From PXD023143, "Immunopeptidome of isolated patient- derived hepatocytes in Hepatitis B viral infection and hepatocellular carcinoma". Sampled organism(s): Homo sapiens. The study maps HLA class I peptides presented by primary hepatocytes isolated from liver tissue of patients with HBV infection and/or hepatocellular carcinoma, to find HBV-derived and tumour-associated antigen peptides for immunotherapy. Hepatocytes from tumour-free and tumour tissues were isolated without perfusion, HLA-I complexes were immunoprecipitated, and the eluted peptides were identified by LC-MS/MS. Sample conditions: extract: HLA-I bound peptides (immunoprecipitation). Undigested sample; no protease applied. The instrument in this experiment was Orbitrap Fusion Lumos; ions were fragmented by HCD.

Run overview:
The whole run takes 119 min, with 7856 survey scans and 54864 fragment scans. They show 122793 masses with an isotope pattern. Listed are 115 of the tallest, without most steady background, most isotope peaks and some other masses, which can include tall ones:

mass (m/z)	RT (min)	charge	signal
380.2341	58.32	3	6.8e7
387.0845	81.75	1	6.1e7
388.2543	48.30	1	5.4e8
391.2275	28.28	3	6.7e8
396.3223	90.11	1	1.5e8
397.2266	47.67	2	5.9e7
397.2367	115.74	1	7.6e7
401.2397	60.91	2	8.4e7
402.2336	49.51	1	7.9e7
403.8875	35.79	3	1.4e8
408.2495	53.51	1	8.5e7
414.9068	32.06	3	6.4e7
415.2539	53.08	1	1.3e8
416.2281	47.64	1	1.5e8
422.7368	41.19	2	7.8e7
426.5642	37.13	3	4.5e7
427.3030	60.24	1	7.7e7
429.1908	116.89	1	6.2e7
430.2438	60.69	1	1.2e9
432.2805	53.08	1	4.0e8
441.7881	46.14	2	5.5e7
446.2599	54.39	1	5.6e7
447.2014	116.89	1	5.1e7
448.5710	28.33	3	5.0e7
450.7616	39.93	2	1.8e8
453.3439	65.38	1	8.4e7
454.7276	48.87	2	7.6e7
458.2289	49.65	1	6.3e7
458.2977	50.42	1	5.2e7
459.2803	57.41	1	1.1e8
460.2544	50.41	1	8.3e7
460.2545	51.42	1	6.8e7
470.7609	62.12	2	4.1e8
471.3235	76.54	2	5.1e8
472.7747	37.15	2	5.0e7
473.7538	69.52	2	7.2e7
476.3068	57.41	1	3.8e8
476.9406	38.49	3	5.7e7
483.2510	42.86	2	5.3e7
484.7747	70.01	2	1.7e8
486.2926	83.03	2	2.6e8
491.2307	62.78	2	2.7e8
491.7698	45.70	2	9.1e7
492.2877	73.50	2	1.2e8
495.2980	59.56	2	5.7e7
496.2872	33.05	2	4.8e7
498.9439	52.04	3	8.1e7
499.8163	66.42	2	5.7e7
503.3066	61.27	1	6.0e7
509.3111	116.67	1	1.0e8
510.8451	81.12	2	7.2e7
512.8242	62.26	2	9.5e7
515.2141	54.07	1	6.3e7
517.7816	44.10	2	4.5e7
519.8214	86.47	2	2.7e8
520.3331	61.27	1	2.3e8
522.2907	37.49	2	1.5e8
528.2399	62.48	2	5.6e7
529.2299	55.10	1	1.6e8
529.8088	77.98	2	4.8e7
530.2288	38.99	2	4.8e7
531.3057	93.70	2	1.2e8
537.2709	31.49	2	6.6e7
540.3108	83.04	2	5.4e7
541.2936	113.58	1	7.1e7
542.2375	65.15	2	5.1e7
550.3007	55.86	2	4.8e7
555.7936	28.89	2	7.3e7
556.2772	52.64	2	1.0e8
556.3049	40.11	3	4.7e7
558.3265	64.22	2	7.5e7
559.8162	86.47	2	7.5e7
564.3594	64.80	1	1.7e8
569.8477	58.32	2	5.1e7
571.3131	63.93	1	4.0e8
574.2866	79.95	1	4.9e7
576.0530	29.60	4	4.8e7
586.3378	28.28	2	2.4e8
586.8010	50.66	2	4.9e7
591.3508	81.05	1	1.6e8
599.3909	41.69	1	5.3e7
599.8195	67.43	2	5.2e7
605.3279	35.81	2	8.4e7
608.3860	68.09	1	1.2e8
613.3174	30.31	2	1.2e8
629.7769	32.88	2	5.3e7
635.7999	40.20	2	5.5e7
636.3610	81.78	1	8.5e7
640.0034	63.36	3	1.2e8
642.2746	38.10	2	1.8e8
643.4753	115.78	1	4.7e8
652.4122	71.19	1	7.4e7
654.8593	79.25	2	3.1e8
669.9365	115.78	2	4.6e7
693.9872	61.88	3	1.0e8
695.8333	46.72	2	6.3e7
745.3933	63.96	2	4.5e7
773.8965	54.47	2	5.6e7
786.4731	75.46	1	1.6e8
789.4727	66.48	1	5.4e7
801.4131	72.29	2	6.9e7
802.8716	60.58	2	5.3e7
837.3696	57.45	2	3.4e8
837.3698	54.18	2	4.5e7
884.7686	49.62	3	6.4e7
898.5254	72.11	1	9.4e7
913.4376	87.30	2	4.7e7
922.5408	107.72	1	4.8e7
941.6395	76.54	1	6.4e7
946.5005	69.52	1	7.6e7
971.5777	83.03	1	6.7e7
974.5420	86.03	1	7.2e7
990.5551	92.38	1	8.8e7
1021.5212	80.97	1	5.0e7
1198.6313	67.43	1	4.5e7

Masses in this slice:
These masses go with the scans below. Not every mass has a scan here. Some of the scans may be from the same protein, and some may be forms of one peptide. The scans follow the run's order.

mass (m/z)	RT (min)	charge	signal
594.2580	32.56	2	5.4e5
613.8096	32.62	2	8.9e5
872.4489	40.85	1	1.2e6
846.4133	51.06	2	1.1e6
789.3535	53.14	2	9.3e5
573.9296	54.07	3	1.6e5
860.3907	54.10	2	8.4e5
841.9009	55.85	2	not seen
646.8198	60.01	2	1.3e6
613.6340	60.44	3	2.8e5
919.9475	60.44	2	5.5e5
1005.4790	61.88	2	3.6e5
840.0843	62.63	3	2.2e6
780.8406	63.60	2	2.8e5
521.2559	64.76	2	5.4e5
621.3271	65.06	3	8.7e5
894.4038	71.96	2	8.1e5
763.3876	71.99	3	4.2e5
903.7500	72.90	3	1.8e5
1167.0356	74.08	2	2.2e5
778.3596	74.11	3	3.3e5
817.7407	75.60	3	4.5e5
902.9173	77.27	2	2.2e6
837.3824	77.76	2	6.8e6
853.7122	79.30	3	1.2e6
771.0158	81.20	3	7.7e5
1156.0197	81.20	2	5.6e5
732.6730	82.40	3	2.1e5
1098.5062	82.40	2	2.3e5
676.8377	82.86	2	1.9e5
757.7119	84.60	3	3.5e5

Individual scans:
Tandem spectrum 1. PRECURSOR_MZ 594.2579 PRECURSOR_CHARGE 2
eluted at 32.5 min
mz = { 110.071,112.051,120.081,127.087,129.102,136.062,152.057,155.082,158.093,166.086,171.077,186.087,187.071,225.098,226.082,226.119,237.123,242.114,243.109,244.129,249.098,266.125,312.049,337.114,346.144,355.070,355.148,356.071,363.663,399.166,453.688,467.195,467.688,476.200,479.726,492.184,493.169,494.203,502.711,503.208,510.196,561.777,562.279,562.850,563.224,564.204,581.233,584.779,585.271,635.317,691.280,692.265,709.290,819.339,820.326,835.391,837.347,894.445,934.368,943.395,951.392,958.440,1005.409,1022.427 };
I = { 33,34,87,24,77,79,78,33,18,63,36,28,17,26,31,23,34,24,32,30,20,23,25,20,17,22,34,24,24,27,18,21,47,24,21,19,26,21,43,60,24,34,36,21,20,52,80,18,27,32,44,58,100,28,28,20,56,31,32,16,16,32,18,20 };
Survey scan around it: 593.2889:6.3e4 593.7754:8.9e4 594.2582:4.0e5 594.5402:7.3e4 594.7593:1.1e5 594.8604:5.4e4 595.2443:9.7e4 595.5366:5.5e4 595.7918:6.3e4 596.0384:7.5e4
Shortlist:
  QHDEAQQNAF (99%)
Fragment annotation: 709.290 -> b(6) | 120.081 -> F immonium | 581.233 -> b(5) | 166.086 -> y(1) | 503.208 -> b(9)-NH3^2 | 692.265 -> b(6)-NH3 | 837.347 -> b(7) | 564.204 -> b(5)-NH3 | 467.688 -> b(8)-NH3^2 | 691.280 -> b(6)-H2O | 502.711 -> b(9)-H2O^2 | 355.148 -> b(6)^2 | 237.123 -> y(2) | 110.071 -> H immonium | 934.368 -> b(8)-NH3 | 243.109 -> internal QN | 820.326 -> b(7)-NH3 | 186.087 -> internal NA | 819.339 -> b(7)-H2O | 493.169 -> b(4)-NH3 | 476.200 -> b(8)^2 | 510.196 -> b(4) | 266.125 -> b(2) | 467.195 -> b(8)-H2O^2 | 563.224 -> b(5)-H2O | 249.098 -> b(2)-NH3 | 1022.427 -> b(9) | 492.184 -> b(4)-H2O | 1005.409 -> b(9)-NH3 | 158.093 -> internal NA-CO | 346.144 -> b(6)-H2O^2 | 951.392 -> b(8)

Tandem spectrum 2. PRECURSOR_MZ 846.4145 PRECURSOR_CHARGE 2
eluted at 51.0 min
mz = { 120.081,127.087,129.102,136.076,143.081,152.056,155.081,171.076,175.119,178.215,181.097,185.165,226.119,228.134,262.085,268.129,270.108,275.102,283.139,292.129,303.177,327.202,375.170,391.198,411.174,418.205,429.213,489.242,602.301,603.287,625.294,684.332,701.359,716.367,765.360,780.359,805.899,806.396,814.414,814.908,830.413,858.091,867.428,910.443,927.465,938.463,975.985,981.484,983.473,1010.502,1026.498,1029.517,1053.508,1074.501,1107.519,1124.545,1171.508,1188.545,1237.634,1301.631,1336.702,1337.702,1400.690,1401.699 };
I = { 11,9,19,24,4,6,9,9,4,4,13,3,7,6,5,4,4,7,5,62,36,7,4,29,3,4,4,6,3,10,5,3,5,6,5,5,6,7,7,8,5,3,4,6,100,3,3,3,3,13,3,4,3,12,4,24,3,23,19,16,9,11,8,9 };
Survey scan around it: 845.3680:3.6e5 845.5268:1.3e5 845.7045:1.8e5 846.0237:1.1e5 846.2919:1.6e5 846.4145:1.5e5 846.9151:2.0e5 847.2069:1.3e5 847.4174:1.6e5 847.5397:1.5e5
Shortlist:
  YQVLNM[+15.9949]PNLNADQR (99%)
Fragment annotation: 927.465 -> y(8) | 292.129 -> b(2) | 303.177 -> y(2) | 391.198 -> b(3) | 136.076 -> Y immonium | 1124.545 -> y(10)-CH4SO | 1188.545 -> y(10) | 1237.634 -> y(11)-CH4SO | 1301.631 -> y(11) | 1010.502 -> y(9)-CH4SO | 1074.501 -> y(9) | 1337.702 -> y(12)-CH4SO iso1 | 603.287 -> y(5) | 1401.699 -> y(12) iso1 | 1336.702 -> y(12)-CH4SO | 1400.690 -> y(12) | 327.202 -> internal VLN | 814.414 -> prec-CH4SO^2 | 275.102 -> b(2)-NH3 | 716.367 -> y(6) | 910.443 -> y(8)-NH3 | 228.134 -> internal QV | 489.242 -> y(4) | 765.360 -> b(6) | 625.294 -> internal PNLNAD | 262.085 -> internal NM[+15.9949] | 830.413 -> y(7) | 701.359 -> b(6)-CH4SO | 375.170 -> internal LNM[+15.9949] | 175.119 -> y(1) | 418.205 -> y(3) | 1171.508 -> y(10)-NH3

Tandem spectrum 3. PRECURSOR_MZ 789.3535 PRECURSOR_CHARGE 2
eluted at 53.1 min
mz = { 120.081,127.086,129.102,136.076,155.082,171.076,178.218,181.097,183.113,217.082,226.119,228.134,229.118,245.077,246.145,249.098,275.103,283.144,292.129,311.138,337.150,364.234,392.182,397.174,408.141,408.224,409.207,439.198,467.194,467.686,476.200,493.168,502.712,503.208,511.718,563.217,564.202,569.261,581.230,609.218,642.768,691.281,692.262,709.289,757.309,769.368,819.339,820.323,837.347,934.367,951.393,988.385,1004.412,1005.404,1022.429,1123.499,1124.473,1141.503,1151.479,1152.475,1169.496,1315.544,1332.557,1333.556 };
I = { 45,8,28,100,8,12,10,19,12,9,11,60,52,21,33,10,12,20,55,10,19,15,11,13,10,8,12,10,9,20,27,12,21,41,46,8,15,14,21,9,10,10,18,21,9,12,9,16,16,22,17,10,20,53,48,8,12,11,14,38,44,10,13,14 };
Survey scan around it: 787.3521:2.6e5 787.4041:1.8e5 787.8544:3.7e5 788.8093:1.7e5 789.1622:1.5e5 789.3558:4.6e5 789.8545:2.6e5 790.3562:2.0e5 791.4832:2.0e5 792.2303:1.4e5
Relative to scan 1, this peptide measures about 390.19 Da heavier. Shared peaks include that scan's b(5), b(6), b(7), b(8), b(8)^2 and b(9).
Shortlist:
  QHDEAQQNAFYQV (99%)
Fragment annotation: 136.076 -> Y immonium | 228.134 -> y(2)-H2O | 292.129 -> internal YQ | 1005.404 -> b(9)-NH3 | 229.118 -> y(2)-NH3 | 1022.429 -> b(9) | 511.718 -> b(9)^2 | 120.081 -> F immonium | 1169.496 -> b(10) | 503.208 -> b(9)-NH3^2 | 1152.475 -> b(10)-NH3 | 246.145 -> y(2) | 476.200 -> b(8)^2 | 934.367 -> b(8)-NH3 | 245.077 -> internal DE | 581.230 -> b(5) | 502.712 -> b(9)-H2O^2 | 709.289 -> b(6) | 467.686 -> b(8)-NH3^2 | 1004.412 -> b(9)-H2O | 283.144 -> internal FY-CO | 692.262 -> b(6)-NH3 | 951.393 -> b(8) | 820.323 -> b(7)-NH3 | 837.347 -> b(7) | 564.202 -> b(5)-NH3 | 1333.556 -> b(11) iso1 | 1151.479 -> b(10)-H2O | 1332.557 -> b(11) | 409.207 -> y(3) | 493.168 -> b(4)-NH3 | 392.182 -> y(3)-NH3 | 1141.503 -> a(10) | 1315.544 -> b(11)-NH3 | 691.281 -> b(6)-H2O | 249.098 -> b(2)-NH3 | 311.138 -> internal FY | 439.198 -> internal FYQ | 467.194 -> b(8)-H2O^2 | 217.082 -> internal DE-CO | 819.339 -> b(7)-H2O | 563.217 -> b(5)-H2O

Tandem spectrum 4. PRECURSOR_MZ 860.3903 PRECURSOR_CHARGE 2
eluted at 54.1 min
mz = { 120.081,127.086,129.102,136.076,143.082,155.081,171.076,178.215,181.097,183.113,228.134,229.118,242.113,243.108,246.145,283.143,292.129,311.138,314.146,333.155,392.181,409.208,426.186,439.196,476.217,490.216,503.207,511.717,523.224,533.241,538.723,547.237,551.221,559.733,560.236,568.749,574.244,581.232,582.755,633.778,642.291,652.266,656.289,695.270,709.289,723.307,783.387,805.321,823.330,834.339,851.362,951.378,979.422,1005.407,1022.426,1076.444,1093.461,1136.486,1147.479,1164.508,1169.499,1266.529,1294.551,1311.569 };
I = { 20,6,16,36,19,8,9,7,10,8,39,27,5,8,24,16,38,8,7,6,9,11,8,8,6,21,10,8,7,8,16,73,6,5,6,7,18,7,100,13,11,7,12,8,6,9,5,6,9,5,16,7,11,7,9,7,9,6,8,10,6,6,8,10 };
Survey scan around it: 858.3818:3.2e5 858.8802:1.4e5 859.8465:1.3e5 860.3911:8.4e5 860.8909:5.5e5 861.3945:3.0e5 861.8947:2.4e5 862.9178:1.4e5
Relative to scan 3, the neutral mass is about 142.07 Da heavier. The peaks in common include that scan's y(2) and y(3). Shifted by that mass, divided by the ion's charge: that scan's b(5) to 723.307 (b(7) here), b(6) to 851.362 (b(8) here), b(7) to 979.422 (b(9) here), b(8) to 1093.461 (b(10) here), b(8)^2 to 547.237 (b(10)^2 here).
Shortlist:
  AAQHDEAQQNAFYQV (99%)
Fragment annotation: 582.755 -> b(11)^2 | 547.237 -> b(10)^2 | 228.134 -> y(2)-H2O | 292.129 -> internal YQ | 136.076 -> Y immonium | 229.118 -> y(2)-NH3 | 246.145 -> y(2) | 490.216 -> b(9)^2 | 120.081 -> F immonium | 143.082 -> b(2) | 574.244 -> b(11)-NH3^2 | 283.143 -> internal FY-CO | 851.362 -> b(8) | 538.723 -> b(10)-NH3^2 | 656.289 -> b(12)^2 | 409.208 -> y(3) | 979.422 -> b(9) | 1164.508 -> b(11) | 1311.569 -> b(12) | 392.181 -> y(3)-NH3 | 723.307 -> b(7) | 1093.461 -> b(10) | 426.186 -> b(8)^2 | 311.138 -> internal FY | 243.108 -> internal QN | 1147.479 -> b(11)-NH3 | 439.196 -> internal FYQ | 1294.551 -> b(12)-NH3 | 652.266 -> b(6) | 314.146 -> internal QNA | 1076.444 -> b(10)-NH3 | 523.224 -> b(5) | 333.155 -> internal NAF | 834.339 -> b(8)-NH3

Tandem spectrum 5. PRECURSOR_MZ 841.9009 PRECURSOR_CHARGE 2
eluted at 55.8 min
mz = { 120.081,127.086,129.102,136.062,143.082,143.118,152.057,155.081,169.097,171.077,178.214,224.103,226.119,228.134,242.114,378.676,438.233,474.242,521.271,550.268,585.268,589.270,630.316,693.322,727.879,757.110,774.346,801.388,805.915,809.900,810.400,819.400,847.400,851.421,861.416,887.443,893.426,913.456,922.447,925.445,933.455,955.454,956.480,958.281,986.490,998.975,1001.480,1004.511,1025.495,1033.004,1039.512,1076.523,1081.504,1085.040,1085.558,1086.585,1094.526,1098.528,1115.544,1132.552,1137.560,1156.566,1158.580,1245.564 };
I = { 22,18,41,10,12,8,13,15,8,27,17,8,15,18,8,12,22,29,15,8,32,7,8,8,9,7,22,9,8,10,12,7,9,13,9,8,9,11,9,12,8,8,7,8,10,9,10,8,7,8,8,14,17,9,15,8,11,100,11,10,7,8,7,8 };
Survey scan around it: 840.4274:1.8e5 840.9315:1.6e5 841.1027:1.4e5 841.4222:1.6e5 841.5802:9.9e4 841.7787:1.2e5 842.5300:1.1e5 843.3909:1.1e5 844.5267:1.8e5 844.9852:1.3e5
Shortlist:
  [-17.0265]-QVLNM[+15.9949]PNLNADQRNG (99%)
Fragment annotation: 1098.528 -> y(10) | 585.268 -> b(5) | 474.242 -> y(4) | 774.346 -> y(7) | 438.233 -> b(4) | 1081.504 -> y(10)-NH3 | 521.271 -> b(5)-CH4SO | 1076.523 -> b(10)-H2O | 810.400 -> prec-CH4SO^2 iso1 | 378.676 -> y(7)-H2O^2 | 1094.526 -> b(10) | 1001.480 -> y(9) | 809.900 -> prec-CH4SO^2 | 1245.564 -> y(11) | 887.443 -> y(8) | 589.270 -> y(5)

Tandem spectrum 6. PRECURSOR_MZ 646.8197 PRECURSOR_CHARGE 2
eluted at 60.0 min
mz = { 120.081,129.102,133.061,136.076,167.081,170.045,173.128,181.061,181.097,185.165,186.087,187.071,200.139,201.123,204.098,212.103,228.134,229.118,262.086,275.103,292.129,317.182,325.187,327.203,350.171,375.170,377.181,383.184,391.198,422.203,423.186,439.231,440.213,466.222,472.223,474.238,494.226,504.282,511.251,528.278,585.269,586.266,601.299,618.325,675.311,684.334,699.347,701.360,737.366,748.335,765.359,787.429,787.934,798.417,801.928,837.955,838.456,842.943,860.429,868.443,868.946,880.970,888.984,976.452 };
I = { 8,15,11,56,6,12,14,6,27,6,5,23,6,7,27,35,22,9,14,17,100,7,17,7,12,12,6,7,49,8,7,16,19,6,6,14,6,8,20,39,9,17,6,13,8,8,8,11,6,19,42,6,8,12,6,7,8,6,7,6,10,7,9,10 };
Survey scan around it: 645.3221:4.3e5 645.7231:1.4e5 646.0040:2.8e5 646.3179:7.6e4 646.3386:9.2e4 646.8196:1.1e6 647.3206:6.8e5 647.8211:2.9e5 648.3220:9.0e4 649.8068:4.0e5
Against scan 2, this peptide measures about 399.19 Da lighter. Recurring here: that scan's b(2), b(3) and b(6). Shifted by that mass: scan 2's y(5) to 204.098 (y(2) here), y(6) to 317.182 (y(3) here), y(8) to 528.278 (y(5) here), y(9) to 675.311 (y(6) here).
Shortlist:
  YQVLNM[+15.9949]PNLNA (99%)
Fragment annotation: 292.129 -> b(2) | 136.076 -> Y immonium | 391.198 -> b(3) | 765.359 -> b(6) | 528.278 -> y(5) | 212.103 -> internal PN | 204.098 -> y(2) | 187.071 -> y(2)-NH3 | 228.134 -> internal QV | 511.251 -> y(5)-NH3 | 748.335 -> b(6)-NH3 | 325.187 -> internal PNL | 275.103 -> b(2)-NH3 | 439.231 -> internal PNLN | 262.086 -> internal NM[+15.9949] | 474.238 -> internal VLNM[+15.9949] | 618.325 -> b(5) | 375.170 -> internal LNM[+15.9949] | 798.417 -> b(7)-CH4SO | 701.360 -> b(6)-CH4SO | 976.452 -> b(8) | 504.282 -> b(4) | 675.311 -> y(6) | 327.203 -> internal VLN | 317.182 -> y(3) | 200.139 -> internal QV-CO | 601.299 -> b(5)-NH3 | 737.366 -> a(6) | 472.223 -> internal LNM[+15.9949]P | 186.087 -> y(2)-H2O

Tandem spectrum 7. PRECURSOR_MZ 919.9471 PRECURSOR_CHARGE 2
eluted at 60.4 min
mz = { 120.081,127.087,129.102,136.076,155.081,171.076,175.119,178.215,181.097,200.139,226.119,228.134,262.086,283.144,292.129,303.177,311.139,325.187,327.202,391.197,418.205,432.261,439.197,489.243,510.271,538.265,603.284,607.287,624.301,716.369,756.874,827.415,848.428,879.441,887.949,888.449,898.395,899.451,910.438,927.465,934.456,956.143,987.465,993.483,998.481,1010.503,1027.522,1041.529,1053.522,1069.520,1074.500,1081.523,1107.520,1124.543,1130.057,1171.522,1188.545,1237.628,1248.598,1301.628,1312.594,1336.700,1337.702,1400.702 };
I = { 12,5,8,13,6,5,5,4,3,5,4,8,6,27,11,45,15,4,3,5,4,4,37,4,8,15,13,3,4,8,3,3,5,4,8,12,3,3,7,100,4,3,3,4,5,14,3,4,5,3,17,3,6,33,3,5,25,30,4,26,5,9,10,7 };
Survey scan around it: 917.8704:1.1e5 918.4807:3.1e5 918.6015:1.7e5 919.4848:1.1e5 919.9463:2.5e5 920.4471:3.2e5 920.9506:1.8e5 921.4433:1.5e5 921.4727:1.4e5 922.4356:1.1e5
Against scan 2, this peptide measures about 147.07 Da heavier. The peaks in common include that scan's y(4), y(5), y(6), y(8), y(9), y(10), y(11) and y(12). Moved by the same mass: scan 2's b(2) to 439.197 (b(3) here), b(3) to 538.265 (b(4) here).
Shortlist:
  FYQVLNM[+15.9949]PNLNADQR (99%)
Fragment annotation: 927.465 -> y(8) | 303.177 -> y(2) | 439.197 -> b(3) | 1124.543 -> y(10)-CH4SO | 1237.628 -> y(11)-CH4SO | 283.144 -> a(2) | 1301.628 -> y(11) | 1188.545 -> y(10) | 1074.500 -> y(9) | 538.265 -> b(4) | 311.139 -> b(2) | 1010.503 -> y(9)-CH4SO | 603.284 -> y(5) | 136.076 -> Y immonium | 120.081 -> F immonium | 888.449 -> prec-CH4SO^2 iso1 | 292.129 -> internal YQ | 1337.702 -> y(12)-CH4SO iso1 | 1336.700 -> y(12)-CH4SO | 228.134 -> internal QV | 716.369 -> y(6) | 887.949 -> prec-CH4SO^2 | 510.271 -> a(4) | 1400.702 -> y(12) | 910.438 -> y(8)-NH3 | 262.086 -> internal NM[+15.9949] | 1171.522 -> y(10)-NH3 | 175.119 -> y(1) | 848.428 -> b(7)-CH4SO | 391.197 -> internal YQV | 200.139 -> internal QV-CO | 325.187 -> internal PNL | 418.205 -> y(3) | 489.243 -> y(4) | 327.202 -> internal VLN

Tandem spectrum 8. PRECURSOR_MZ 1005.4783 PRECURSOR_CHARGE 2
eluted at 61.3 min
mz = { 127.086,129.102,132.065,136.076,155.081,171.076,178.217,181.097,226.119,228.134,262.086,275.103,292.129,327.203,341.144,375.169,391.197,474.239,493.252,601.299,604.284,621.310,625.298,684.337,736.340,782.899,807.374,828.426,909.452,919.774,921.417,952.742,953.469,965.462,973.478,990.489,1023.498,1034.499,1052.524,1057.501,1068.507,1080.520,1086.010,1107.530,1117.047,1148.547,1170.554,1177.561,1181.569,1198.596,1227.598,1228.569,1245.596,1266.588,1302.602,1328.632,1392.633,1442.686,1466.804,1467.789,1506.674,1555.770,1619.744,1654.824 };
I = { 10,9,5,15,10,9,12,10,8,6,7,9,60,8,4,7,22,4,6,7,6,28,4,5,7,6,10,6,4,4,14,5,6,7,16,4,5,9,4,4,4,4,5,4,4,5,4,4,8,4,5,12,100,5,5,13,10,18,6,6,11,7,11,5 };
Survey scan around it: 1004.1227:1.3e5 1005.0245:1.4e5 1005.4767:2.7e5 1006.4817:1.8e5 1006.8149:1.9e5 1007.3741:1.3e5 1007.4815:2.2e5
Compared with scan 2, the neutral mass is about 318.13 Da heavier. Recurring here: scan 2's b(2) and b(3). Shifted by that mass: that scan's y(1) to 493.252 (y(4) here), y(2) to 621.310 (y(5) here), y(3) to 736.340 (y(6) here), y(4) to 807.374 (y(7) here), y(5) to 921.417 (y(8) here).
Shortlist:
  YQVLNM[+15.9949]PNLNADQRNGF (99%)
Fragment annotation: 1245.596 -> y(11) | 292.129 -> b(2) | 621.310 -> y(5) | 391.197 -> b(3) | 1442.686 -> y(13)-CH4SO | 973.478 -> prec-CH4SO^2 | 136.076 -> Y immonium | 921.417 -> y(8) | 1328.632 -> y(12)-CH4SO | 1228.569 -> y(11)-NH3 | 1506.674 -> y(13) | 1392.633 -> y(12) | 807.374 -> y(7) | 1034.499 -> y(9) | 275.103 -> b(2)-NH3 | 327.203 -> internal VLN | 736.340 -> y(6) | 375.169 -> internal LNM[+15.9949] | 1555.770 -> y(14)-CH4SO | 601.299 -> b(5)-NH3 | 262.086 -> internal NM[+15.9949] | 228.134 -> internal QV | 604.284 -> y(5)-NH3 | 493.252 -> y(4) | 1148.547 -> y(10) | 1654.824 -> y(15)-CH4SO | 474.239 -> internal VLNM[+15.9949] | 625.298 -> internal PNLNAD

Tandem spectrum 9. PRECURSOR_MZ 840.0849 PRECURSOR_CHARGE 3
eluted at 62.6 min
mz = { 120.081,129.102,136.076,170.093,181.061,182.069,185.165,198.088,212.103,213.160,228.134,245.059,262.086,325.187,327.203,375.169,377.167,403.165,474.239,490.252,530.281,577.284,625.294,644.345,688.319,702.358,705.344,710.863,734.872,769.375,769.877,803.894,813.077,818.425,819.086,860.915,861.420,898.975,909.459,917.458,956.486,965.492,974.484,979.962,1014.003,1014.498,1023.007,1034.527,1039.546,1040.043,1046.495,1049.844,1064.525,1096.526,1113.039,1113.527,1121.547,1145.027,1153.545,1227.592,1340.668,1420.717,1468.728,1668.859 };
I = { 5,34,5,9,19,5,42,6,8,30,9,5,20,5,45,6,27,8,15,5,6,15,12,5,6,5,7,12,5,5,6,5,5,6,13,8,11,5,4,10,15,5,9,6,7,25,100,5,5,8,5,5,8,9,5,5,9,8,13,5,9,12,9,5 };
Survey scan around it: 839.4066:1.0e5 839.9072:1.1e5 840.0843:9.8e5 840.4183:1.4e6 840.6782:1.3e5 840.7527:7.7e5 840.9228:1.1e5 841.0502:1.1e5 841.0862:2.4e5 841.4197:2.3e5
Shortlist:
  VLNM[+15.9949]PNLNADQRNGFIQSLKDD (99%)
Fragment annotation: 1023.007 -> y(18)^2 | 327.203 -> b(3) | 185.165 -> a(2) | 213.160 -> b(2) | 377.167 -> y(3) | 1014.498 -> y(18)-NH3^2 | 262.086 -> internal NM[+15.9949] | 474.239 -> b(4) | 577.284 -> y(5) | 1153.545 -> y(20)^2 | 625.294 -> internal PNLNAD | 710.863 -> y(12)^2 | 1420.717 -> y(12) | 861.420 -> y(15)^2 iso1 | 917.458 -> y(16)^2 | 1096.526 -> y(19)^2 | 1121.547 -> y(20)-CH4SO^2 | 974.484 -> y(17)^2 | 228.134 -> internal LN | 212.103 -> internal PN | 1064.525 -> y(19)-CH4SO^2 | 860.915 -> y(15)^2 | 1145.027 -> y(20)-NH3^2 | 705.344 -> y(6) | 1014.003 -> y(18)-H2O^2 | 688.319 -> y(6)-NH3 | 375.169 -> internal LNM[+15.9949] | 818.425 -> y(7) | 965.492 -> y(8) | 325.187 -> internal PNL | 803.894 -> y(14)^2 | 120.081 -> F immonium | 1034.527 -> b(10)-CH4SO | 490.252 -> y(4)

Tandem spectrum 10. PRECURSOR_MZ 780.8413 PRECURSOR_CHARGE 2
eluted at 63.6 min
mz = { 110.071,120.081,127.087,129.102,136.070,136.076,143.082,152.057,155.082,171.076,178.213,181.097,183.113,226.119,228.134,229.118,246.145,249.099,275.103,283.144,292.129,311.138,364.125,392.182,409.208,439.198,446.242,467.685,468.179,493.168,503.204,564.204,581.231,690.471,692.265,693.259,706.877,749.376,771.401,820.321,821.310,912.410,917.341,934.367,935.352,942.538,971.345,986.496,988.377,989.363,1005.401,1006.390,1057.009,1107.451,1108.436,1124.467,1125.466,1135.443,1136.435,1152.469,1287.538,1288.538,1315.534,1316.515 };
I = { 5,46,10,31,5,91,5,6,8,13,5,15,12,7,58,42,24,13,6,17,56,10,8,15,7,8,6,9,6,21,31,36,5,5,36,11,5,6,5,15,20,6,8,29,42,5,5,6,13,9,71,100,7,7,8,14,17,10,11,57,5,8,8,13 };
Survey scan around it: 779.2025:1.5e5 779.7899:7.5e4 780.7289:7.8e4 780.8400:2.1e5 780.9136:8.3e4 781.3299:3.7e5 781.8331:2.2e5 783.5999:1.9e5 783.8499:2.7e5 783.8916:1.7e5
Relative to scan 3, the neutral mass is about 17.02 Da lighter. Recurring here: scan 3's y(2) and y(3). Moved by the same mass, divided by the ion's charge: scan 3's b(5) to 564.204, b(6) to 692.265, b(7) to 820.321, b(8) to 934.367, b(8)^2 to 467.685.
Shortlist:
  [-17.0265]-QHDEAQQNAFYQV (99%)
Fragment annotation: 136.076 -> Y immonium | 1005.401 -> b(9) | 228.134 -> y(2)-H2O | 1152.469 -> b(10) | 292.129 -> internal YQ | 120.081 -> F immonium | 229.118 -> y(2)-NH3 | 564.204 -> b(5) | 692.265 -> b(6) | 503.204 -> b(9)^2 | 934.367 -> b(8) | 246.145 -> y(2) | 493.168 -> b(4) | 283.144 -> internal FY-CO | 392.182 -> y(3)-NH3 | 820.321 -> b(7) | 988.377 -> b(9)-NH3 | 249.099 -> b(2) | 1135.443 -> b(10)-NH3 | 311.138 -> internal FY | 467.685 -> b(8)^2 | 364.125 -> b(3) | 917.341 -> b(8)-NH3 | 1315.534 -> b(11) | 439.198 -> internal FYQ | 409.208 -> y(3) | 110.071 -> H immonium | 1287.538 -> a(11)

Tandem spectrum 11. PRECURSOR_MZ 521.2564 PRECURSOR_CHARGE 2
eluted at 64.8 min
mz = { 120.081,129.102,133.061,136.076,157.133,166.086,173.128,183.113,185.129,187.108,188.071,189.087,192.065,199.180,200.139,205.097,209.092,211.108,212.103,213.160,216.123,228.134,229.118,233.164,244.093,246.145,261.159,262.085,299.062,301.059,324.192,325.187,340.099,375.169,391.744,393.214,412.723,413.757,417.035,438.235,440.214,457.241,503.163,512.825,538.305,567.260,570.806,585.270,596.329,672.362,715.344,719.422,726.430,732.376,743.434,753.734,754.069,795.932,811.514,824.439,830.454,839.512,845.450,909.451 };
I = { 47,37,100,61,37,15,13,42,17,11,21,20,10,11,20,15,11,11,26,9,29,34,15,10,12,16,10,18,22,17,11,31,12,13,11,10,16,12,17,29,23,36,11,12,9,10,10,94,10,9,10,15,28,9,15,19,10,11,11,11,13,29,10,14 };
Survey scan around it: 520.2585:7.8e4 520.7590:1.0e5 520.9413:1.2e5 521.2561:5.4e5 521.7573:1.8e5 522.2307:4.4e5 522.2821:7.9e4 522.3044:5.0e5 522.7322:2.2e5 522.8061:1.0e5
Relative to scan 5, the neutral mass is about 641.29 Da lighter. Shared peaks include scan 5's b(4) and b(5). Shifted by that mass: scan 5's y(7) to 133.061 (y(1) here), y(10) to 457.241 (y(4) here).
Shortlist:
  [-17.0265]-QVLNM[+15.9949]PNLN (99%)
Fragment annotation: 133.061 -> y(1) | 585.270 -> b(5) | 183.113 -> a(2) | 457.241 -> y(4) | 228.134 -> y(2)-H2O | 325.187 -> internal PNL | 438.235 -> b(4) | 440.214 -> y(4)-NH3 | 246.145 -> y(2) | 229.118 -> y(2)-NH3 | 909.451 -> b(8) | 375.169 -> internal LNM[+15.9949] | 324.192 -> b(3) | 211.108 -> b(2) | 567.260 -> b(5)-H2O | 845.450 -> b(8)-CH4SO

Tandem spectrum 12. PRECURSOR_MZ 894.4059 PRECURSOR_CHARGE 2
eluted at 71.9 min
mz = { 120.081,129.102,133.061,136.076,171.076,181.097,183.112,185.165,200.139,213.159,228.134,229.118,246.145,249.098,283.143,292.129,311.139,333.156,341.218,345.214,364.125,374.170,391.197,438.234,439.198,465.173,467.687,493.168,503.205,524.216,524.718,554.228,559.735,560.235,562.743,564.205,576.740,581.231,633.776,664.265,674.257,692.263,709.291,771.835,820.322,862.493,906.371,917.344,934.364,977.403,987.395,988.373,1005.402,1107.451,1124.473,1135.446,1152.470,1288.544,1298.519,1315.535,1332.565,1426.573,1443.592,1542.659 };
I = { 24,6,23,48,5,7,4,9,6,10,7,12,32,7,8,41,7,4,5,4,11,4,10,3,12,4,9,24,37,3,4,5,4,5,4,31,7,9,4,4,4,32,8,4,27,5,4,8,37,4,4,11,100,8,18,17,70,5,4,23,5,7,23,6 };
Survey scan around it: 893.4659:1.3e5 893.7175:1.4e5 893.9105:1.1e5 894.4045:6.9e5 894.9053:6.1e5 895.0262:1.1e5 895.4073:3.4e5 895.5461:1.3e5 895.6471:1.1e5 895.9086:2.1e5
Against scan 10, the neutral mass is about 227.13 Da heavier. Shared peaks include that scan's b(6), b(7), b(8), b(8)^2, b(9), b(9)^2, b(10) and b(11).
Shortlist:
  [-17.0265]-QHDEAQQNAFYQVLN (99%)
Fragment annotation: 1005.402 -> b(9) | 1152.470 -> b(10) | 136.076 -> Y immonium | 292.129 -> internal YQ | 503.205 -> b(9)^2 | 934.364 -> b(8) | 692.263 -> b(6) | 246.145 -> y(2) | 564.205 -> b(5) | 820.322 -> b(7) | 120.081 -> F immonium | 493.168 -> b(4) | 1315.535 -> b(11) | 133.061 -> y(1) | 1443.592 -> b(12) | 1124.473 -> a(10) | 1135.446 -> b(10)-NH3 | 229.118 -> y(2)-NH3 | 439.198 -> internal FYQ | 364.125 -> b(3) | 988.373 -> b(9)-NH3 | 213.159 -> internal VL | 391.197 -> internal YQV | 467.687 -> b(8)^2 | 185.165 -> internal VL-CO | 283.143 -> internal FY-CO | 917.344 -> b(8)-NH3 | 576.740 -> b(10)^2 | 228.134 -> y(2)-H2O | 249.098 -> b(2) | 1426.573 -> b(12)-NH3 | 311.139 -> internal FY | 1542.659 -> b(13) | 341.218 -> internal QVL | 987.395 -> b(9)-H2O | 674.257 -> b(6)-H2O | 345.214 -> y(3) | 664.265 -> a(6) | 906.371 -> a(8) | 333.156 -> internal NAF | 465.173 -> a(4) | 977.403 -> a(9) | 771.835 -> b(13)^2 | 1298.519 -> b(11)-NH3

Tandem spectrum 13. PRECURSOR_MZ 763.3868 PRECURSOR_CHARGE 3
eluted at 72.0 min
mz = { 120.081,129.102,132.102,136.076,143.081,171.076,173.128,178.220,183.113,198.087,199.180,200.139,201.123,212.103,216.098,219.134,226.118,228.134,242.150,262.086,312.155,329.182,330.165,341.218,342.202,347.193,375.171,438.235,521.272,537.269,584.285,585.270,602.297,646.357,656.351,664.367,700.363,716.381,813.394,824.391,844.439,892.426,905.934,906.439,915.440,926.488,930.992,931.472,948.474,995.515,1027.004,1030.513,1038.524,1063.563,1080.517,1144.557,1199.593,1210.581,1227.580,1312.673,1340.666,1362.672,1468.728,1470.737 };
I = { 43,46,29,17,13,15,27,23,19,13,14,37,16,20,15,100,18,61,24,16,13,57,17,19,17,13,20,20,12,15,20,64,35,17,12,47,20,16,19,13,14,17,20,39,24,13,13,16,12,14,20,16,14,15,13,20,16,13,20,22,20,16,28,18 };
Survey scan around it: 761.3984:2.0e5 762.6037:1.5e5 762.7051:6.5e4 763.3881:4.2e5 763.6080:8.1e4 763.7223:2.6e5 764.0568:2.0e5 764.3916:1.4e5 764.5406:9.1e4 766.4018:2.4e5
Shortlist:
  QVLNM[+15.9949]PNLNADQRNGFIQSL (90%)
Fragment annotation: 219.134 -> y(2) | 585.270 -> b(5)-NH3 | 228.134 -> b(2) | 329.182 -> y(3)-H2O | 664.367 -> y(6) | 120.081 -> F immonium | 906.439 -> b(16)-H2O^2 iso1 | 200.139 -> a(2) | 602.297 -> b(5) | 132.102 -> y(1) | 242.150 -> internal IQ | 584.285 -> b(5)-H2O | 905.934 -> b(16)-H2O^2 | 212.103 -> internal PN | 375.171 -> internal LNM[+15.9949] | 1027.004 -> b(18)-NH3^2 | 438.235 -> b(4)-NH3 | 813.394 -> b(7) | 341.218 -> b(3) | 330.165 -> y(3)-NH3 | 646.357 -> y(6)-H2O | 201.123 -> y(2)-H2O | 262.086 -> internal NM[+15.9949] | 1362.672 -> y(12) | 216.098 -> internal QS | 198.087 -> internal QS-H2O | 347.193 -> y(3)

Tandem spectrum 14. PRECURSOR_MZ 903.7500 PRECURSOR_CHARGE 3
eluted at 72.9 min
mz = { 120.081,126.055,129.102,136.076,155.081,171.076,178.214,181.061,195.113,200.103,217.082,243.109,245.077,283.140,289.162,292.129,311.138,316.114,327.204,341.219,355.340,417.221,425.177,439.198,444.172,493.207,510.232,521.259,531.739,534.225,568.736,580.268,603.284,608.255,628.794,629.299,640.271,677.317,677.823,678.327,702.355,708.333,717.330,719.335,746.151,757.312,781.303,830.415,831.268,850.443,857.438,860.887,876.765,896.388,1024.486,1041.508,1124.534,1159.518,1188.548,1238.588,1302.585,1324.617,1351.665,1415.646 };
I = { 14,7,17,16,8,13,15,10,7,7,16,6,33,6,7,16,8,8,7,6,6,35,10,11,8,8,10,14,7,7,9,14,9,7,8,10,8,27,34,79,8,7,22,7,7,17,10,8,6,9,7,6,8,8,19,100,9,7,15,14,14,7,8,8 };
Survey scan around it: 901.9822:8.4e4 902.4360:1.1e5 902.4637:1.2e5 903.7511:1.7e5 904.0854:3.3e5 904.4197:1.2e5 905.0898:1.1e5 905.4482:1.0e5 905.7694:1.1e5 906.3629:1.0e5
Shortlist:
  DEAQQNAFYQVLNM[+15.9949]PNLNADQRN (99%)
Fragment annotation: 1041.508 -> y(9) | 417.221 -> y(3) | 245.077 -> b(2) | 717.330 -> y(6) | 1024.486 -> y(9)-NH3 | 757.312 -> b(7) | 136.076 -> Y immonium | 217.082 -> a(2) | 292.129 -> internal YQ | 1188.548 -> y(10) | 521.259 -> y(9)^2 | 1238.588 -> y(11)-CH4SO | 1302.585 -> y(11) | 120.081 -> F immonium | 439.198 -> internal FYQ | 510.232 -> internal AFYQ | 1124.534 -> y(19)-H2O^2 | 603.284 -> y(5) | 1351.665 -> y(12)-CH4SO | 444.172 -> b(4) | 316.114 -> b(3) | 311.138 -> internal FY | 830.415 -> y(7) | 327.204 -> internal VLN | 708.333 -> y(12)^2 | 200.103 -> internal AQ | 289.162 -> y(2) | 341.219 -> internal QVL | 243.109 -> internal QN

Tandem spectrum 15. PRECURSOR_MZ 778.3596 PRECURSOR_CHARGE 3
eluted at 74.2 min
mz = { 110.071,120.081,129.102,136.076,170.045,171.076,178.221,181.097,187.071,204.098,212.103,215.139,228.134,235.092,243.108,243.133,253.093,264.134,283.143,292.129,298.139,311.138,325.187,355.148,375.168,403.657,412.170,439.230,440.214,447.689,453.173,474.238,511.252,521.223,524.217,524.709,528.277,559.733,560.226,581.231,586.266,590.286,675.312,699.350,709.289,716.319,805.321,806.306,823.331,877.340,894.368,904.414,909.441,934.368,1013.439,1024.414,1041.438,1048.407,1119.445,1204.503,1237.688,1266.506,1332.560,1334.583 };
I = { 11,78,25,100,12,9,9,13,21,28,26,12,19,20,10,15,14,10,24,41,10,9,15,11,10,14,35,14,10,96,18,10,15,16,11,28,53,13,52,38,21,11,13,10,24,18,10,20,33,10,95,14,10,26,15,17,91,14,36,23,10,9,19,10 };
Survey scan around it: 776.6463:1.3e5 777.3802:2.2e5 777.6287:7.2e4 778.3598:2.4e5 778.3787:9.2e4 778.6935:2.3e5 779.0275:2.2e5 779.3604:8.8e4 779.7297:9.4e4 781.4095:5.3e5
Relative to scan 6, the neutral mass is about 1040.43 Da heavier. The peaks in common include scan 6's y(2), y(5) and y(6). Moved by the same mass: scan 6's b(2) to 1332.560 (b(11) here).
Shortlist:
  HDEAQQNAFYQVLNM[+15.9949]PNLNA (99%)
Fragment annotation: 136.076 -> Y immonium | 447.689 -> b(8)^2 | 894.368 -> b(8) | 1041.438 -> b(9) | 120.081 -> F immonium | 528.277 -> y(5) | 292.129 -> internal YQ | 581.231 -> b(5) | 412.170 -> b(7)^2 | 823.331 -> b(7) | 204.098 -> y(2) | 212.103 -> internal PN | 709.289 -> b(6) | 283.143 -> internal FY-CO | 1204.503 -> b(10) | 187.071 -> y(2)-NH3 | 806.306 -> b(7)-NH3 | 228.134 -> internal QV | 1332.560 -> b(11) | 716.319 -> b(12)^2 | 453.173 -> b(4) | 1024.414 -> b(9)-NH3 | 521.223 -> b(9)^2 | 1013.439 -> a(9) | 325.187 -> internal PNL | 511.252 -> y(5)-NH3 | 253.093 -> b(2) | 403.657 -> b(7)-NH3^2 | 439.230 -> internal PNLN | 675.312 -> y(6) | 110.071 -> H immonium | 355.148 -> b(6)^2 | 877.340 -> b(8)-NH3 | 243.108 -> internal QN | 375.168 -> internal LNM[+15.9949] | 474.238 -> internal VLNM[+15.9949] | 264.134 -> internal YQ-CO | 805.321 -> b(7)-H2O | 311.138 -> internal FY

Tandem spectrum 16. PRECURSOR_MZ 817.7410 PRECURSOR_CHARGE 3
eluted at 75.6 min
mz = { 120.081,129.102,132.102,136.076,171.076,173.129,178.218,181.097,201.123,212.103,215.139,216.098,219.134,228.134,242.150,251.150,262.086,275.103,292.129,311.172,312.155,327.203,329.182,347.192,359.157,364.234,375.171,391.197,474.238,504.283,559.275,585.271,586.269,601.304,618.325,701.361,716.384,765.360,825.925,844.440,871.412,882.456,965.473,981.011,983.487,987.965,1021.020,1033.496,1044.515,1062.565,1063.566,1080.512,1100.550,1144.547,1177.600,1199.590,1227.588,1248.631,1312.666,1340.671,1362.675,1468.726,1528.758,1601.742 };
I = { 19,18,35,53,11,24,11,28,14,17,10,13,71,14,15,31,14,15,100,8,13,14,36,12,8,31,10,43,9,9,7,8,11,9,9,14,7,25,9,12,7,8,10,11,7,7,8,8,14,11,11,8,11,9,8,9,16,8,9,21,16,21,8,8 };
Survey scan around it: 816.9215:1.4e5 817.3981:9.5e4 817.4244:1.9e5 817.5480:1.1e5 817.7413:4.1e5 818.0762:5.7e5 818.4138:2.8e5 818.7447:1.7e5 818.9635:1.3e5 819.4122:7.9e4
Compared with scan 13, this peptide measures about 163.06 Da heavier. The peaks in common include that scan's y(1), y(2), y(3) and y(12). Shifted by that mass: scan 13's b(2) to 391.197 (b(3) here), b(3) to 504.283 (b(4) here), b(5) to 765.360 (b(6) here).
Shortlist:
  YQVLNM[+15.9949]PNLNADQRNGFIQSL (99%)
Fragment annotation: 292.129 -> b(2) | 219.134 -> y(2) | 136.076 -> Y immonium | 391.197 -> b(3) | 329.182 -> y(3)-H2O | 132.102 -> y(1) | 765.360 -> b(6) | 120.081 -> F immonium | 212.103 -> internal PN | 1362.675 -> y(12) | 242.150 -> internal IQ | 275.103 -> b(2)-NH3 | 228.134 -> internal QV | 327.203 -> internal VLN | 262.086 -> internal NM[+15.9949] | 201.123 -> y(2)-H2O | 701.361 -> b(6)-CH4SO | 216.098 -> internal QS | 347.192 -> y(3) | 1063.566 -> y(9) iso1 | 1062.565 -> y(9) | 965.473 -> y(17)-H2O^2 | 375.171 -> internal LNM[+15.9949] | 504.283 -> b(4) | 618.325 -> b(5) | 601.304 -> b(5)-NH3 | 474.238 -> internal VLNM[+15.9949] | 1177.600 -> y(10) | 1248.631 -> y(11) | 987.965 -> b(17)-NH3^2

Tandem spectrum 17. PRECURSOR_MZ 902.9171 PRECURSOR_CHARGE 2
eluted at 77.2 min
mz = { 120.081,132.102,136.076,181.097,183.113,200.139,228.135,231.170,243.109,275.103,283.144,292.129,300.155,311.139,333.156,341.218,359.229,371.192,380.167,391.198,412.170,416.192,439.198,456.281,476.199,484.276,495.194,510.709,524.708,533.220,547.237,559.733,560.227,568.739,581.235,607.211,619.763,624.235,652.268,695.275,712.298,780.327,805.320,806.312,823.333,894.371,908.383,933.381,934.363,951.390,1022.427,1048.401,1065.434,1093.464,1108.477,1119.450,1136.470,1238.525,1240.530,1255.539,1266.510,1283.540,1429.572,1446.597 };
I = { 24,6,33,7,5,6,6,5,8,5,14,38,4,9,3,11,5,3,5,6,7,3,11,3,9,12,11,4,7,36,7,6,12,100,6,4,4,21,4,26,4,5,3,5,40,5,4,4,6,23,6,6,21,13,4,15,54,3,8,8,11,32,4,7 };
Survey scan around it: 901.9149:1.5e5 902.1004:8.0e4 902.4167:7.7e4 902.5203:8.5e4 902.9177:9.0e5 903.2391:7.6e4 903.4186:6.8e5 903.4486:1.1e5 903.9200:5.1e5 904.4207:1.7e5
Shortlist:
  QHDEAQQNAFYQVLN (40%)
  QHDEAQNQAFYQVLN (20%)
  none of these (40%)
The peaks leave doubt about the order of one residue pair.
Fragment annotation (top candidate): 136.076 -> Y immonium | 120.081 -> F immonium | 951.390 -> b(8) | 476.199 -> b(8)^2 | 1022.427 -> b(9) | 934.363 -> b(8)-NH3 | 581.235 -> b(5) | 228.135 -> y(2)-H2O | 933.381 -> b(8)-H2O

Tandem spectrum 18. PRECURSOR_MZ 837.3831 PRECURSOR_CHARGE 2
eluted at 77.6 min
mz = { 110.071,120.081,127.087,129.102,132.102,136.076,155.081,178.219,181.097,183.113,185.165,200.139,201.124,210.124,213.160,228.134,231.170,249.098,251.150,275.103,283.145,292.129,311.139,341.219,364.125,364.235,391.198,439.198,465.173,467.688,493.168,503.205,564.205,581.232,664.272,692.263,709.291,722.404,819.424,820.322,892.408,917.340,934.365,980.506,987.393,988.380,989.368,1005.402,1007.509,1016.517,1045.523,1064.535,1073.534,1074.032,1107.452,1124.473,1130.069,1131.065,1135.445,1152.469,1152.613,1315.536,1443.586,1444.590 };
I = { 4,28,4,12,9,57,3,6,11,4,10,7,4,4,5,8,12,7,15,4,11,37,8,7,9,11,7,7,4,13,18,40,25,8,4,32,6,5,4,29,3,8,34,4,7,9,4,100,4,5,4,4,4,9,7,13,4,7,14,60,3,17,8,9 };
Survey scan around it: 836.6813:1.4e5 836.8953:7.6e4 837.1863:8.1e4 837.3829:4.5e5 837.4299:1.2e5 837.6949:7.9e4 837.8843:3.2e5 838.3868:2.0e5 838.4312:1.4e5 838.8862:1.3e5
Against scan 10, this peptide measures about 113.08 Da heavier. Recurring here: that scan's b(6), b(7), b(8), b(8)^2, b(9), b(9)^2, b(10) and b(11).
Shortlist:
  [-17.0265]-QHDEAQQNAFYQVL (99%)
Fragment annotation: 1005.402 -> b(9) | 1152.469 -> b(10) | 136.076 -> Y immonium | 503.205 -> b(9)^2 | 292.129 -> internal YQ | 934.365 -> b(8) | 692.263 -> b(6) | 820.322 -> b(7) | 120.081 -> F immonium | 564.205 -> b(5) | 493.168 -> b(4) | 1315.536 -> b(11) | 1135.445 -> b(10)-NH3 | 1124.473 -> a(10) | 467.688 -> b(8)^2 | 231.170 -> y(2) | 283.145 -> internal FY-CO | 1444.590 -> b(12) iso1 | 132.102 -> y(1) | 988.380 -> b(9)-NH3 | 364.125 -> b(3) | 311.139 -> internal FY | 917.340 -> b(8)-NH3 | 228.134 -> internal QV | 1443.586 -> b(12) | 200.139 -> internal QV-CO | 439.198 -> internal FYQ | 249.098 -> b(2) | 341.219 -> y(3)-H2O | 391.198 -> internal YQV | 987.393 -> b(9)-H2O | 213.160 -> y(2)-H2O | 110.071 -> H immonium | 664.272 -> a(6) | 465.173 -> a(4)

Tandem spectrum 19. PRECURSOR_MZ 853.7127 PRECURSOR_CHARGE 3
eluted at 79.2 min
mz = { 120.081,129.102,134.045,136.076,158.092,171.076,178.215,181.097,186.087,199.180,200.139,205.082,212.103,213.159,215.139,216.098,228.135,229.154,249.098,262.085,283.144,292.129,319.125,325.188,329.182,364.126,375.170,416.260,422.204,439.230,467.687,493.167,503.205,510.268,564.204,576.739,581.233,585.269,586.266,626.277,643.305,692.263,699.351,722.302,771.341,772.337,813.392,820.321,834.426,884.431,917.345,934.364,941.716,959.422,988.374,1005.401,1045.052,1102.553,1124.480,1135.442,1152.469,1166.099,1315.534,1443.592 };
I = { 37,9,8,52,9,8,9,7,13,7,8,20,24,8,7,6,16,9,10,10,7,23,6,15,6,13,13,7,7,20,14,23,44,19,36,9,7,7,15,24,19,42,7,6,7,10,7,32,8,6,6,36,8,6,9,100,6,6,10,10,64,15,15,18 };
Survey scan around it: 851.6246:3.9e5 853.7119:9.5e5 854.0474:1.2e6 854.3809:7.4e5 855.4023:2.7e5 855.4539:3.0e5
Against scan 12, the neutral mass is about 771.32 Da heavier. The peaks in common include that scan's b(8), b(8)^2, b(9), b(9)^2, b(10), b(10)^2, b(11) and b(12).
Shortlist:
  [-17.0265]-QHDEAQQNAFYQVLNM[+15.9949]PNLNAD (99%)
Fragment annotation: 1005.401 -> b(9) | 1152.469 -> b(10) | 136.076 -> Y immonium | 503.205 -> b(9)^2 | 692.263 -> b(6) | 120.081 -> F immonium | 564.204 -> b(5) | 934.364 -> b(8) | 820.321 -> b(7) | 212.103 -> internal PN | 626.277 -> y(6)-NH3 | 292.129 -> internal YQ | 493.167 -> b(4) | 439.230 -> internal PNLN | 205.082 -> y(2) | 643.305 -> y(6) | 510.268 -> internal PNLNA | 1443.592 -> b(12) | 228.135 -> internal QV | 325.188 -> internal PNL | 1315.534 -> b(11) | 467.687 -> b(8)^2 | 186.087 -> internal NA | 364.126 -> b(3) | 375.170 -> internal LNM[+15.9949] | 772.337 -> y(7)-H2O | 1135.442 -> b(10)-NH3 | 1124.480 -> a(10) | 262.085 -> internal NM[+15.9949] | 249.098 -> b(2) | 158.092 -> internal NA-CO | 576.739 -> b(10)^2 | 988.374 -> b(9)-NH3 | 134.045 -> y(1) | 213.159 -> internal VL | 200.139 -> internal QV-CO | 917.345 -> b(8)-NH3 | 319.125 -> y(3) | 722.302 -> b(12)^2

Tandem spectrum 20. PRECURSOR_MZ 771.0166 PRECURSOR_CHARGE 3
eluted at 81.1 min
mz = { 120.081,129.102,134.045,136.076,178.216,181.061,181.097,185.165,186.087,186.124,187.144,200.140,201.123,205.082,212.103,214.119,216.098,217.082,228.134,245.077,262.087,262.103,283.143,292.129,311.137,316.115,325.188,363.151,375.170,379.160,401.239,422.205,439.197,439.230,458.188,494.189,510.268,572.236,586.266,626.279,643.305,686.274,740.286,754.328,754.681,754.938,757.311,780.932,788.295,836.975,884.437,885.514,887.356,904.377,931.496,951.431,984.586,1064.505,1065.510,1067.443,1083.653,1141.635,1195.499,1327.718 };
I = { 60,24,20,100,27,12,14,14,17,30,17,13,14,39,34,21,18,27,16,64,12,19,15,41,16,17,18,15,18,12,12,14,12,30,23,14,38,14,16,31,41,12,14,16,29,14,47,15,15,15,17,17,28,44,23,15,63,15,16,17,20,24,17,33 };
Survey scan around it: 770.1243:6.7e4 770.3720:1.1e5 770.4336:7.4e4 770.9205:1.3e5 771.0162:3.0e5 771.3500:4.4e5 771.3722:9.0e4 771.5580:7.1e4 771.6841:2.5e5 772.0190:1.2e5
Compared with scan 14, the neutral mass is about 398.20 Da lighter. Shared peaks include that scan's b(2), b(3) and b(7). Moved by the same mass: scan 14's y(5) to 205.082 (y(2) here), y(9) to 643.305 (y(6) here).
Shortlist:
  DEAQQNAFYQVLNM[+15.9949]PNLNAD (99%)
Fragment annotation: 136.076 -> Y immonium | 245.077 -> b(2) | 120.081 -> F immonium | 757.311 -> b(7) | 904.377 -> b(8) | 643.305 -> y(6) | 205.082 -> y(2) | 510.268 -> internal PNLNA | 626.279 -> y(6)-NH3 | 439.230 -> internal PNLN | 887.356 -> b(8)-NH3 | 217.082 -> a(2) | 134.045 -> y(1) | 325.188 -> internal PNL | 375.170 -> internal LNM[+15.9949] | 1195.499 -> b(10) | 1067.443 -> b(9) | 316.115 -> b(3) | 740.286 -> b(7)-NH3 | 572.236 -> b(5) | 439.197 -> internal FYQ | 686.274 -> b(6)

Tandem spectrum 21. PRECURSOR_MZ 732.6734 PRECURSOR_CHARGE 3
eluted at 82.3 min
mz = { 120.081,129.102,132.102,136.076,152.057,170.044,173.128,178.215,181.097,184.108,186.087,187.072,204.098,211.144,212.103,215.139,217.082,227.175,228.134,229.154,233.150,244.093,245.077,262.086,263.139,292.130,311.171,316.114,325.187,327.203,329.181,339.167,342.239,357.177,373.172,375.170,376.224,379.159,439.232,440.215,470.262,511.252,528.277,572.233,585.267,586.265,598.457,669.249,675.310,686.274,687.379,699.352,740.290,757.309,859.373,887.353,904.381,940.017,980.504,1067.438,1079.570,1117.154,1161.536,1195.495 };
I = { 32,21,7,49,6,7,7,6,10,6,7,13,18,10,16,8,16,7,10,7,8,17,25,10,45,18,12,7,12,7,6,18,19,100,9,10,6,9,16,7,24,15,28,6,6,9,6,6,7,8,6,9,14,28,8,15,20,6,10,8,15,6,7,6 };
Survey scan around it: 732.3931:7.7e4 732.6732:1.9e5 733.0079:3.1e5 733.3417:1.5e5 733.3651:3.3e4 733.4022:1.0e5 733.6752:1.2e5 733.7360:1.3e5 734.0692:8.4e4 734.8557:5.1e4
Relative to scan 20, this peptide measures about 115.03 Da lighter. Recurring here: scan 20's b(2), b(3), b(5), b(6), b(7), b(8), b(9) and b(10). Shifted by that mass: that scan's y(6) to 528.277 (y(5) here).
Shortlist:
  DEAQQNAFYQVLNM[+15.9949]PNLNA (99%)
Fragment annotation: 136.076 -> Y immonium | 120.081 -> F immonium | 528.277 -> y(5) | 757.309 -> b(7) | 245.077 -> b(2) | 904.381 -> b(8) | 204.098 -> y(2) | 439.232 -> internal PNLN | 217.082 -> a(2) | 511.252 -> y(5)-NH3 | 887.353 -> b(8)-NH3 | 740.290 -> b(7)-NH3 | 187.072 -> y(2)-NH3 | 325.187 -> internal PNL | 375.170 -> internal LNM[+15.9949] | 686.274 -> b(6) | 1067.438 -> b(9) | 675.310 -> y(6) | 186.087 -> y(2)-H2O | 327.203 -> internal VLN | 316.114 -> b(3) | 1195.495 -> b(10) | 572.233 -> b(5) | 669.249 -> b(6)-NH3

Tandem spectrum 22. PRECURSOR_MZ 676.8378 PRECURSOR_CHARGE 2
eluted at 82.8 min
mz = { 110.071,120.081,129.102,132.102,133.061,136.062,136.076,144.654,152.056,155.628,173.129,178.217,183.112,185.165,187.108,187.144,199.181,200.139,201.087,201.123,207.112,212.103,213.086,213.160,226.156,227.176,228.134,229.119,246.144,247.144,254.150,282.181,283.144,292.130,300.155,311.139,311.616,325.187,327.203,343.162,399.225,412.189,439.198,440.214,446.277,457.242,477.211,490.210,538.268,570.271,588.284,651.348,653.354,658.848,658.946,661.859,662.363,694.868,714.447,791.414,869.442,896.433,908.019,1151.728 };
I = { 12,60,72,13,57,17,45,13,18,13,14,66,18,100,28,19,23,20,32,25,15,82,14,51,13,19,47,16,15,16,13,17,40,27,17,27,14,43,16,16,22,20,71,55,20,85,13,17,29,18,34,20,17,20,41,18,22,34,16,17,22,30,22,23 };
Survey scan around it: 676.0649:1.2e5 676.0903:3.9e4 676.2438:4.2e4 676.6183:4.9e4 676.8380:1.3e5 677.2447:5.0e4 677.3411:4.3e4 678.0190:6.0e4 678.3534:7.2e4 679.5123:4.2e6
Relative to scan 7, the neutral mass is about 486.22 Da lighter. Recurring here: that scan's b(2), b(3) and b(4). Moved by the same mass: that scan's y(9) to 588.284 (y(5) here).
Shortlist:
  FYQVLNMPNLN (99%)
Fragment annotation: 457.242 -> y(4) | 439.198 -> b(3) | 120.081 -> F immonium | 133.061 -> y(1) | 440.214 -> y(4)-NH3 | 228.134 -> y(2)-H2O | 136.076 -> Y immonium | 325.187 -> internal PNL | 283.144 -> a(2) | 588.284 -> y(5) | 896.433 -> b(7) | 538.268 -> b(4) | 311.139 -> b(2) | 651.348 -> b(5) | 327.203 -> internal VLN | 229.119 -> y(2)-NH3 | 343.162 -> y(3)-NH3 | 246.144 -> y(2)

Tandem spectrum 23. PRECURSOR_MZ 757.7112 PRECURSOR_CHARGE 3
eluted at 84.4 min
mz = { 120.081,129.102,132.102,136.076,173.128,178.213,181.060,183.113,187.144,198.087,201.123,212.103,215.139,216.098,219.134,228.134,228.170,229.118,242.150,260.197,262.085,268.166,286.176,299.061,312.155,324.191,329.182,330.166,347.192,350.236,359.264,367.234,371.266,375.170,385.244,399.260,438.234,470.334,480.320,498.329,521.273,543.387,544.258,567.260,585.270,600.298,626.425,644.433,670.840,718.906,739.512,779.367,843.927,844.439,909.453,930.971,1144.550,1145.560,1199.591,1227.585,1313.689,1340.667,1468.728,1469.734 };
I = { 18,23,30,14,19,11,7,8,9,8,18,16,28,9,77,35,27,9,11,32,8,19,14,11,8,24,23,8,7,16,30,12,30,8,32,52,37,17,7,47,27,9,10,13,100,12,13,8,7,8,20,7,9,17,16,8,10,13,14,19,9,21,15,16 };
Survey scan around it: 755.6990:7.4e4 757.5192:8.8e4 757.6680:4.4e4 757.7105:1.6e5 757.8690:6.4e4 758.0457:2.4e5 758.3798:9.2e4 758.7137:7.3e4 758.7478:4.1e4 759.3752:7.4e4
Compared with scan 13, the neutral mass is about 17.03 Da lighter. Recurring here: scan 13's y(1), y(2) and y(3). Shifted by that mass: scan 13's b(3) to 324.191, b(5) to 585.270.
Shortlist:
  [-17.0265]-QVLNM[+15.9949]PNLNADQRNGFIQSL (90%)
Fragment annotation: 585.270 -> b(5) | 219.134 -> y(2) | 438.234 -> b(4) | 132.102 -> y(1) | 521.273 -> b(5)-CH4SO | 324.191 -> b(3) | 329.182 -> y(3)-H2O | 201.123 -> y(2)-H2O | 120.081 -> F immonium | 909.453 -> b(8) | 1145.560 -> b(11)-CH4SO | 567.260 -> b(5)-H2O | 843.927 -> y(15)^2 | 330.166 -> y(3)-NH3 | 183.113 -> a(2) | 375.170 -> internal LNM[+15.9949] | 347.192 -> y(3)

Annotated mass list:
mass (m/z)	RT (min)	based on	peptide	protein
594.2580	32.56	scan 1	QHDEAQQNAF	spa of Staphylococcus aureus, a contaminant
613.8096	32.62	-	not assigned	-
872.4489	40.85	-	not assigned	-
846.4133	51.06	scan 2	YQVLNM[+15.9949]PNLNADQR	spa of Staphylococcus aureus, a contaminant
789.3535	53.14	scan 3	QHDEAQQNAFYQV	spa of Staphylococcus aureus, a contaminant
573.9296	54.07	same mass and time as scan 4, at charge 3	AAQHDEAQQNAFYQV	spa of Staphylococcus aureus, a contaminant
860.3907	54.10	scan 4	AAQHDEAQQNAFYQV	spa of Staphylococcus aureus, a contaminant
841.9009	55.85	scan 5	[-17.0265]-QVLNM[+15.9949]PNLNADQRNG	spa of Staphylococcus aureus, a contaminant
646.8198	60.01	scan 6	YQVLNM[+15.9949]PNLNA	spa of Staphylococcus aureus, a contaminant
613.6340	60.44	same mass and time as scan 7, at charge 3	FYQVLNM[+15.9949]PNLNADQR	spa of Staphylococcus aureus, a contaminant
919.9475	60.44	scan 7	FYQVLNM[+15.9949]PNLNADQR	spa of Staphylococcus aureus, a contaminant
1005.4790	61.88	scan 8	YQVLNM[+15.9949]PNLNADQRNGF	spa of Staphylococcus aureus, a contaminant
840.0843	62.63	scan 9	VLNM[+15.9949]PNLNADQRNGFIQSLKDD	spa of Staphylococcus aureus, a contaminant
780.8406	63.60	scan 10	[-17.0265]-QHDEAQQNAFYQV	spa of Staphylococcus aureus, a contaminant
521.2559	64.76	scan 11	[-17.0265]-QVLNM[+15.9949]PNLN	spa of Staphylococcus aureus, a contaminant
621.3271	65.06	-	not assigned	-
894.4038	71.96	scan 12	[-17.0265]-QHDEAQQNAFYQVLN	spa of Staphylococcus aureus, a contaminant
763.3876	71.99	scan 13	QVLNM[+15.9949]PNLNADQRNGFIQSL	spa of Staphylococcus aureus, a contaminant
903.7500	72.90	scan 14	DEAQQNAFYQVLNM[+15.9949]PNLNADQRN	spa of Staphylococcus aureus, a contaminant
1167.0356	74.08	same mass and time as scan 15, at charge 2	HDEAQQNAFYQVLNM[+15.9949]PNLNA	spa of Staphylococcus aureus, a contaminant
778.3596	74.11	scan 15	HDEAQQNAFYQVLNM[+15.9949]PNLNA	spa of Staphylococcus aureus, a contaminant
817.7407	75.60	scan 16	YQVLNM[+15.9949]PNLNADQRNGFIQSL	spa of Staphylococcus aureus, a contaminant
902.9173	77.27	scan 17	QHDEAQQNAFYQVLN (only a guess)	spa of Staphylococcus aureus, a contaminant, if the peptide is right
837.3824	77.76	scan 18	[-17.0265]-QHDEAQQNAFYQVL	spa of Staphylococcus aureus, a contaminant
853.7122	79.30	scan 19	[-17.0265]-QHDEAQQNAFYQVLNM[+15.9949]PNLNAD	spa of Staphylococcus aureus, a contaminant
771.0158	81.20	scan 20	DEAQQNAFYQVLNM[+15.9949]PNLNAD	spa of Staphylococcus aureus, a contaminant
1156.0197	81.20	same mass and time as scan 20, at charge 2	DEAQQNAFYQVLNM[+15.9949]PNLNAD	spa of Staphylococcus aureus, a contaminant
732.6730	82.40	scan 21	DEAQQNAFYQVLNM[+15.9949]PNLNA	spa of Staphylococcus aureus, a contaminant
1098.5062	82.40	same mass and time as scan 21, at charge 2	DEAQQNAFYQVLNM[+15.9949]PNLNA	spa of Staphylococcus aureus, a contaminant
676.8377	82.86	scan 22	FYQVLNMPNLN	spa of Staphylococcus aureus, a contaminant
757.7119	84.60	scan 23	[-17.0265]-QVLNM[+15.9949]PNLNADQRNGFIQSL	spa of Staphylococcus aureus, a contaminant

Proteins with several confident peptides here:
- Scans 1, 2, 3, 4, 5, 6, 7, 8, 9, 10, 11, 12, 13, 14, 15, 16, 18, 19, 20, 21, 22 and 23: 20 peptides of Immunoglobulin G-binding protein A (spa, P38507, Staphylococcus aureus), a common contaminant. These scans cover residues 36-71 of its 508 residues. Scan 17 may belong here too.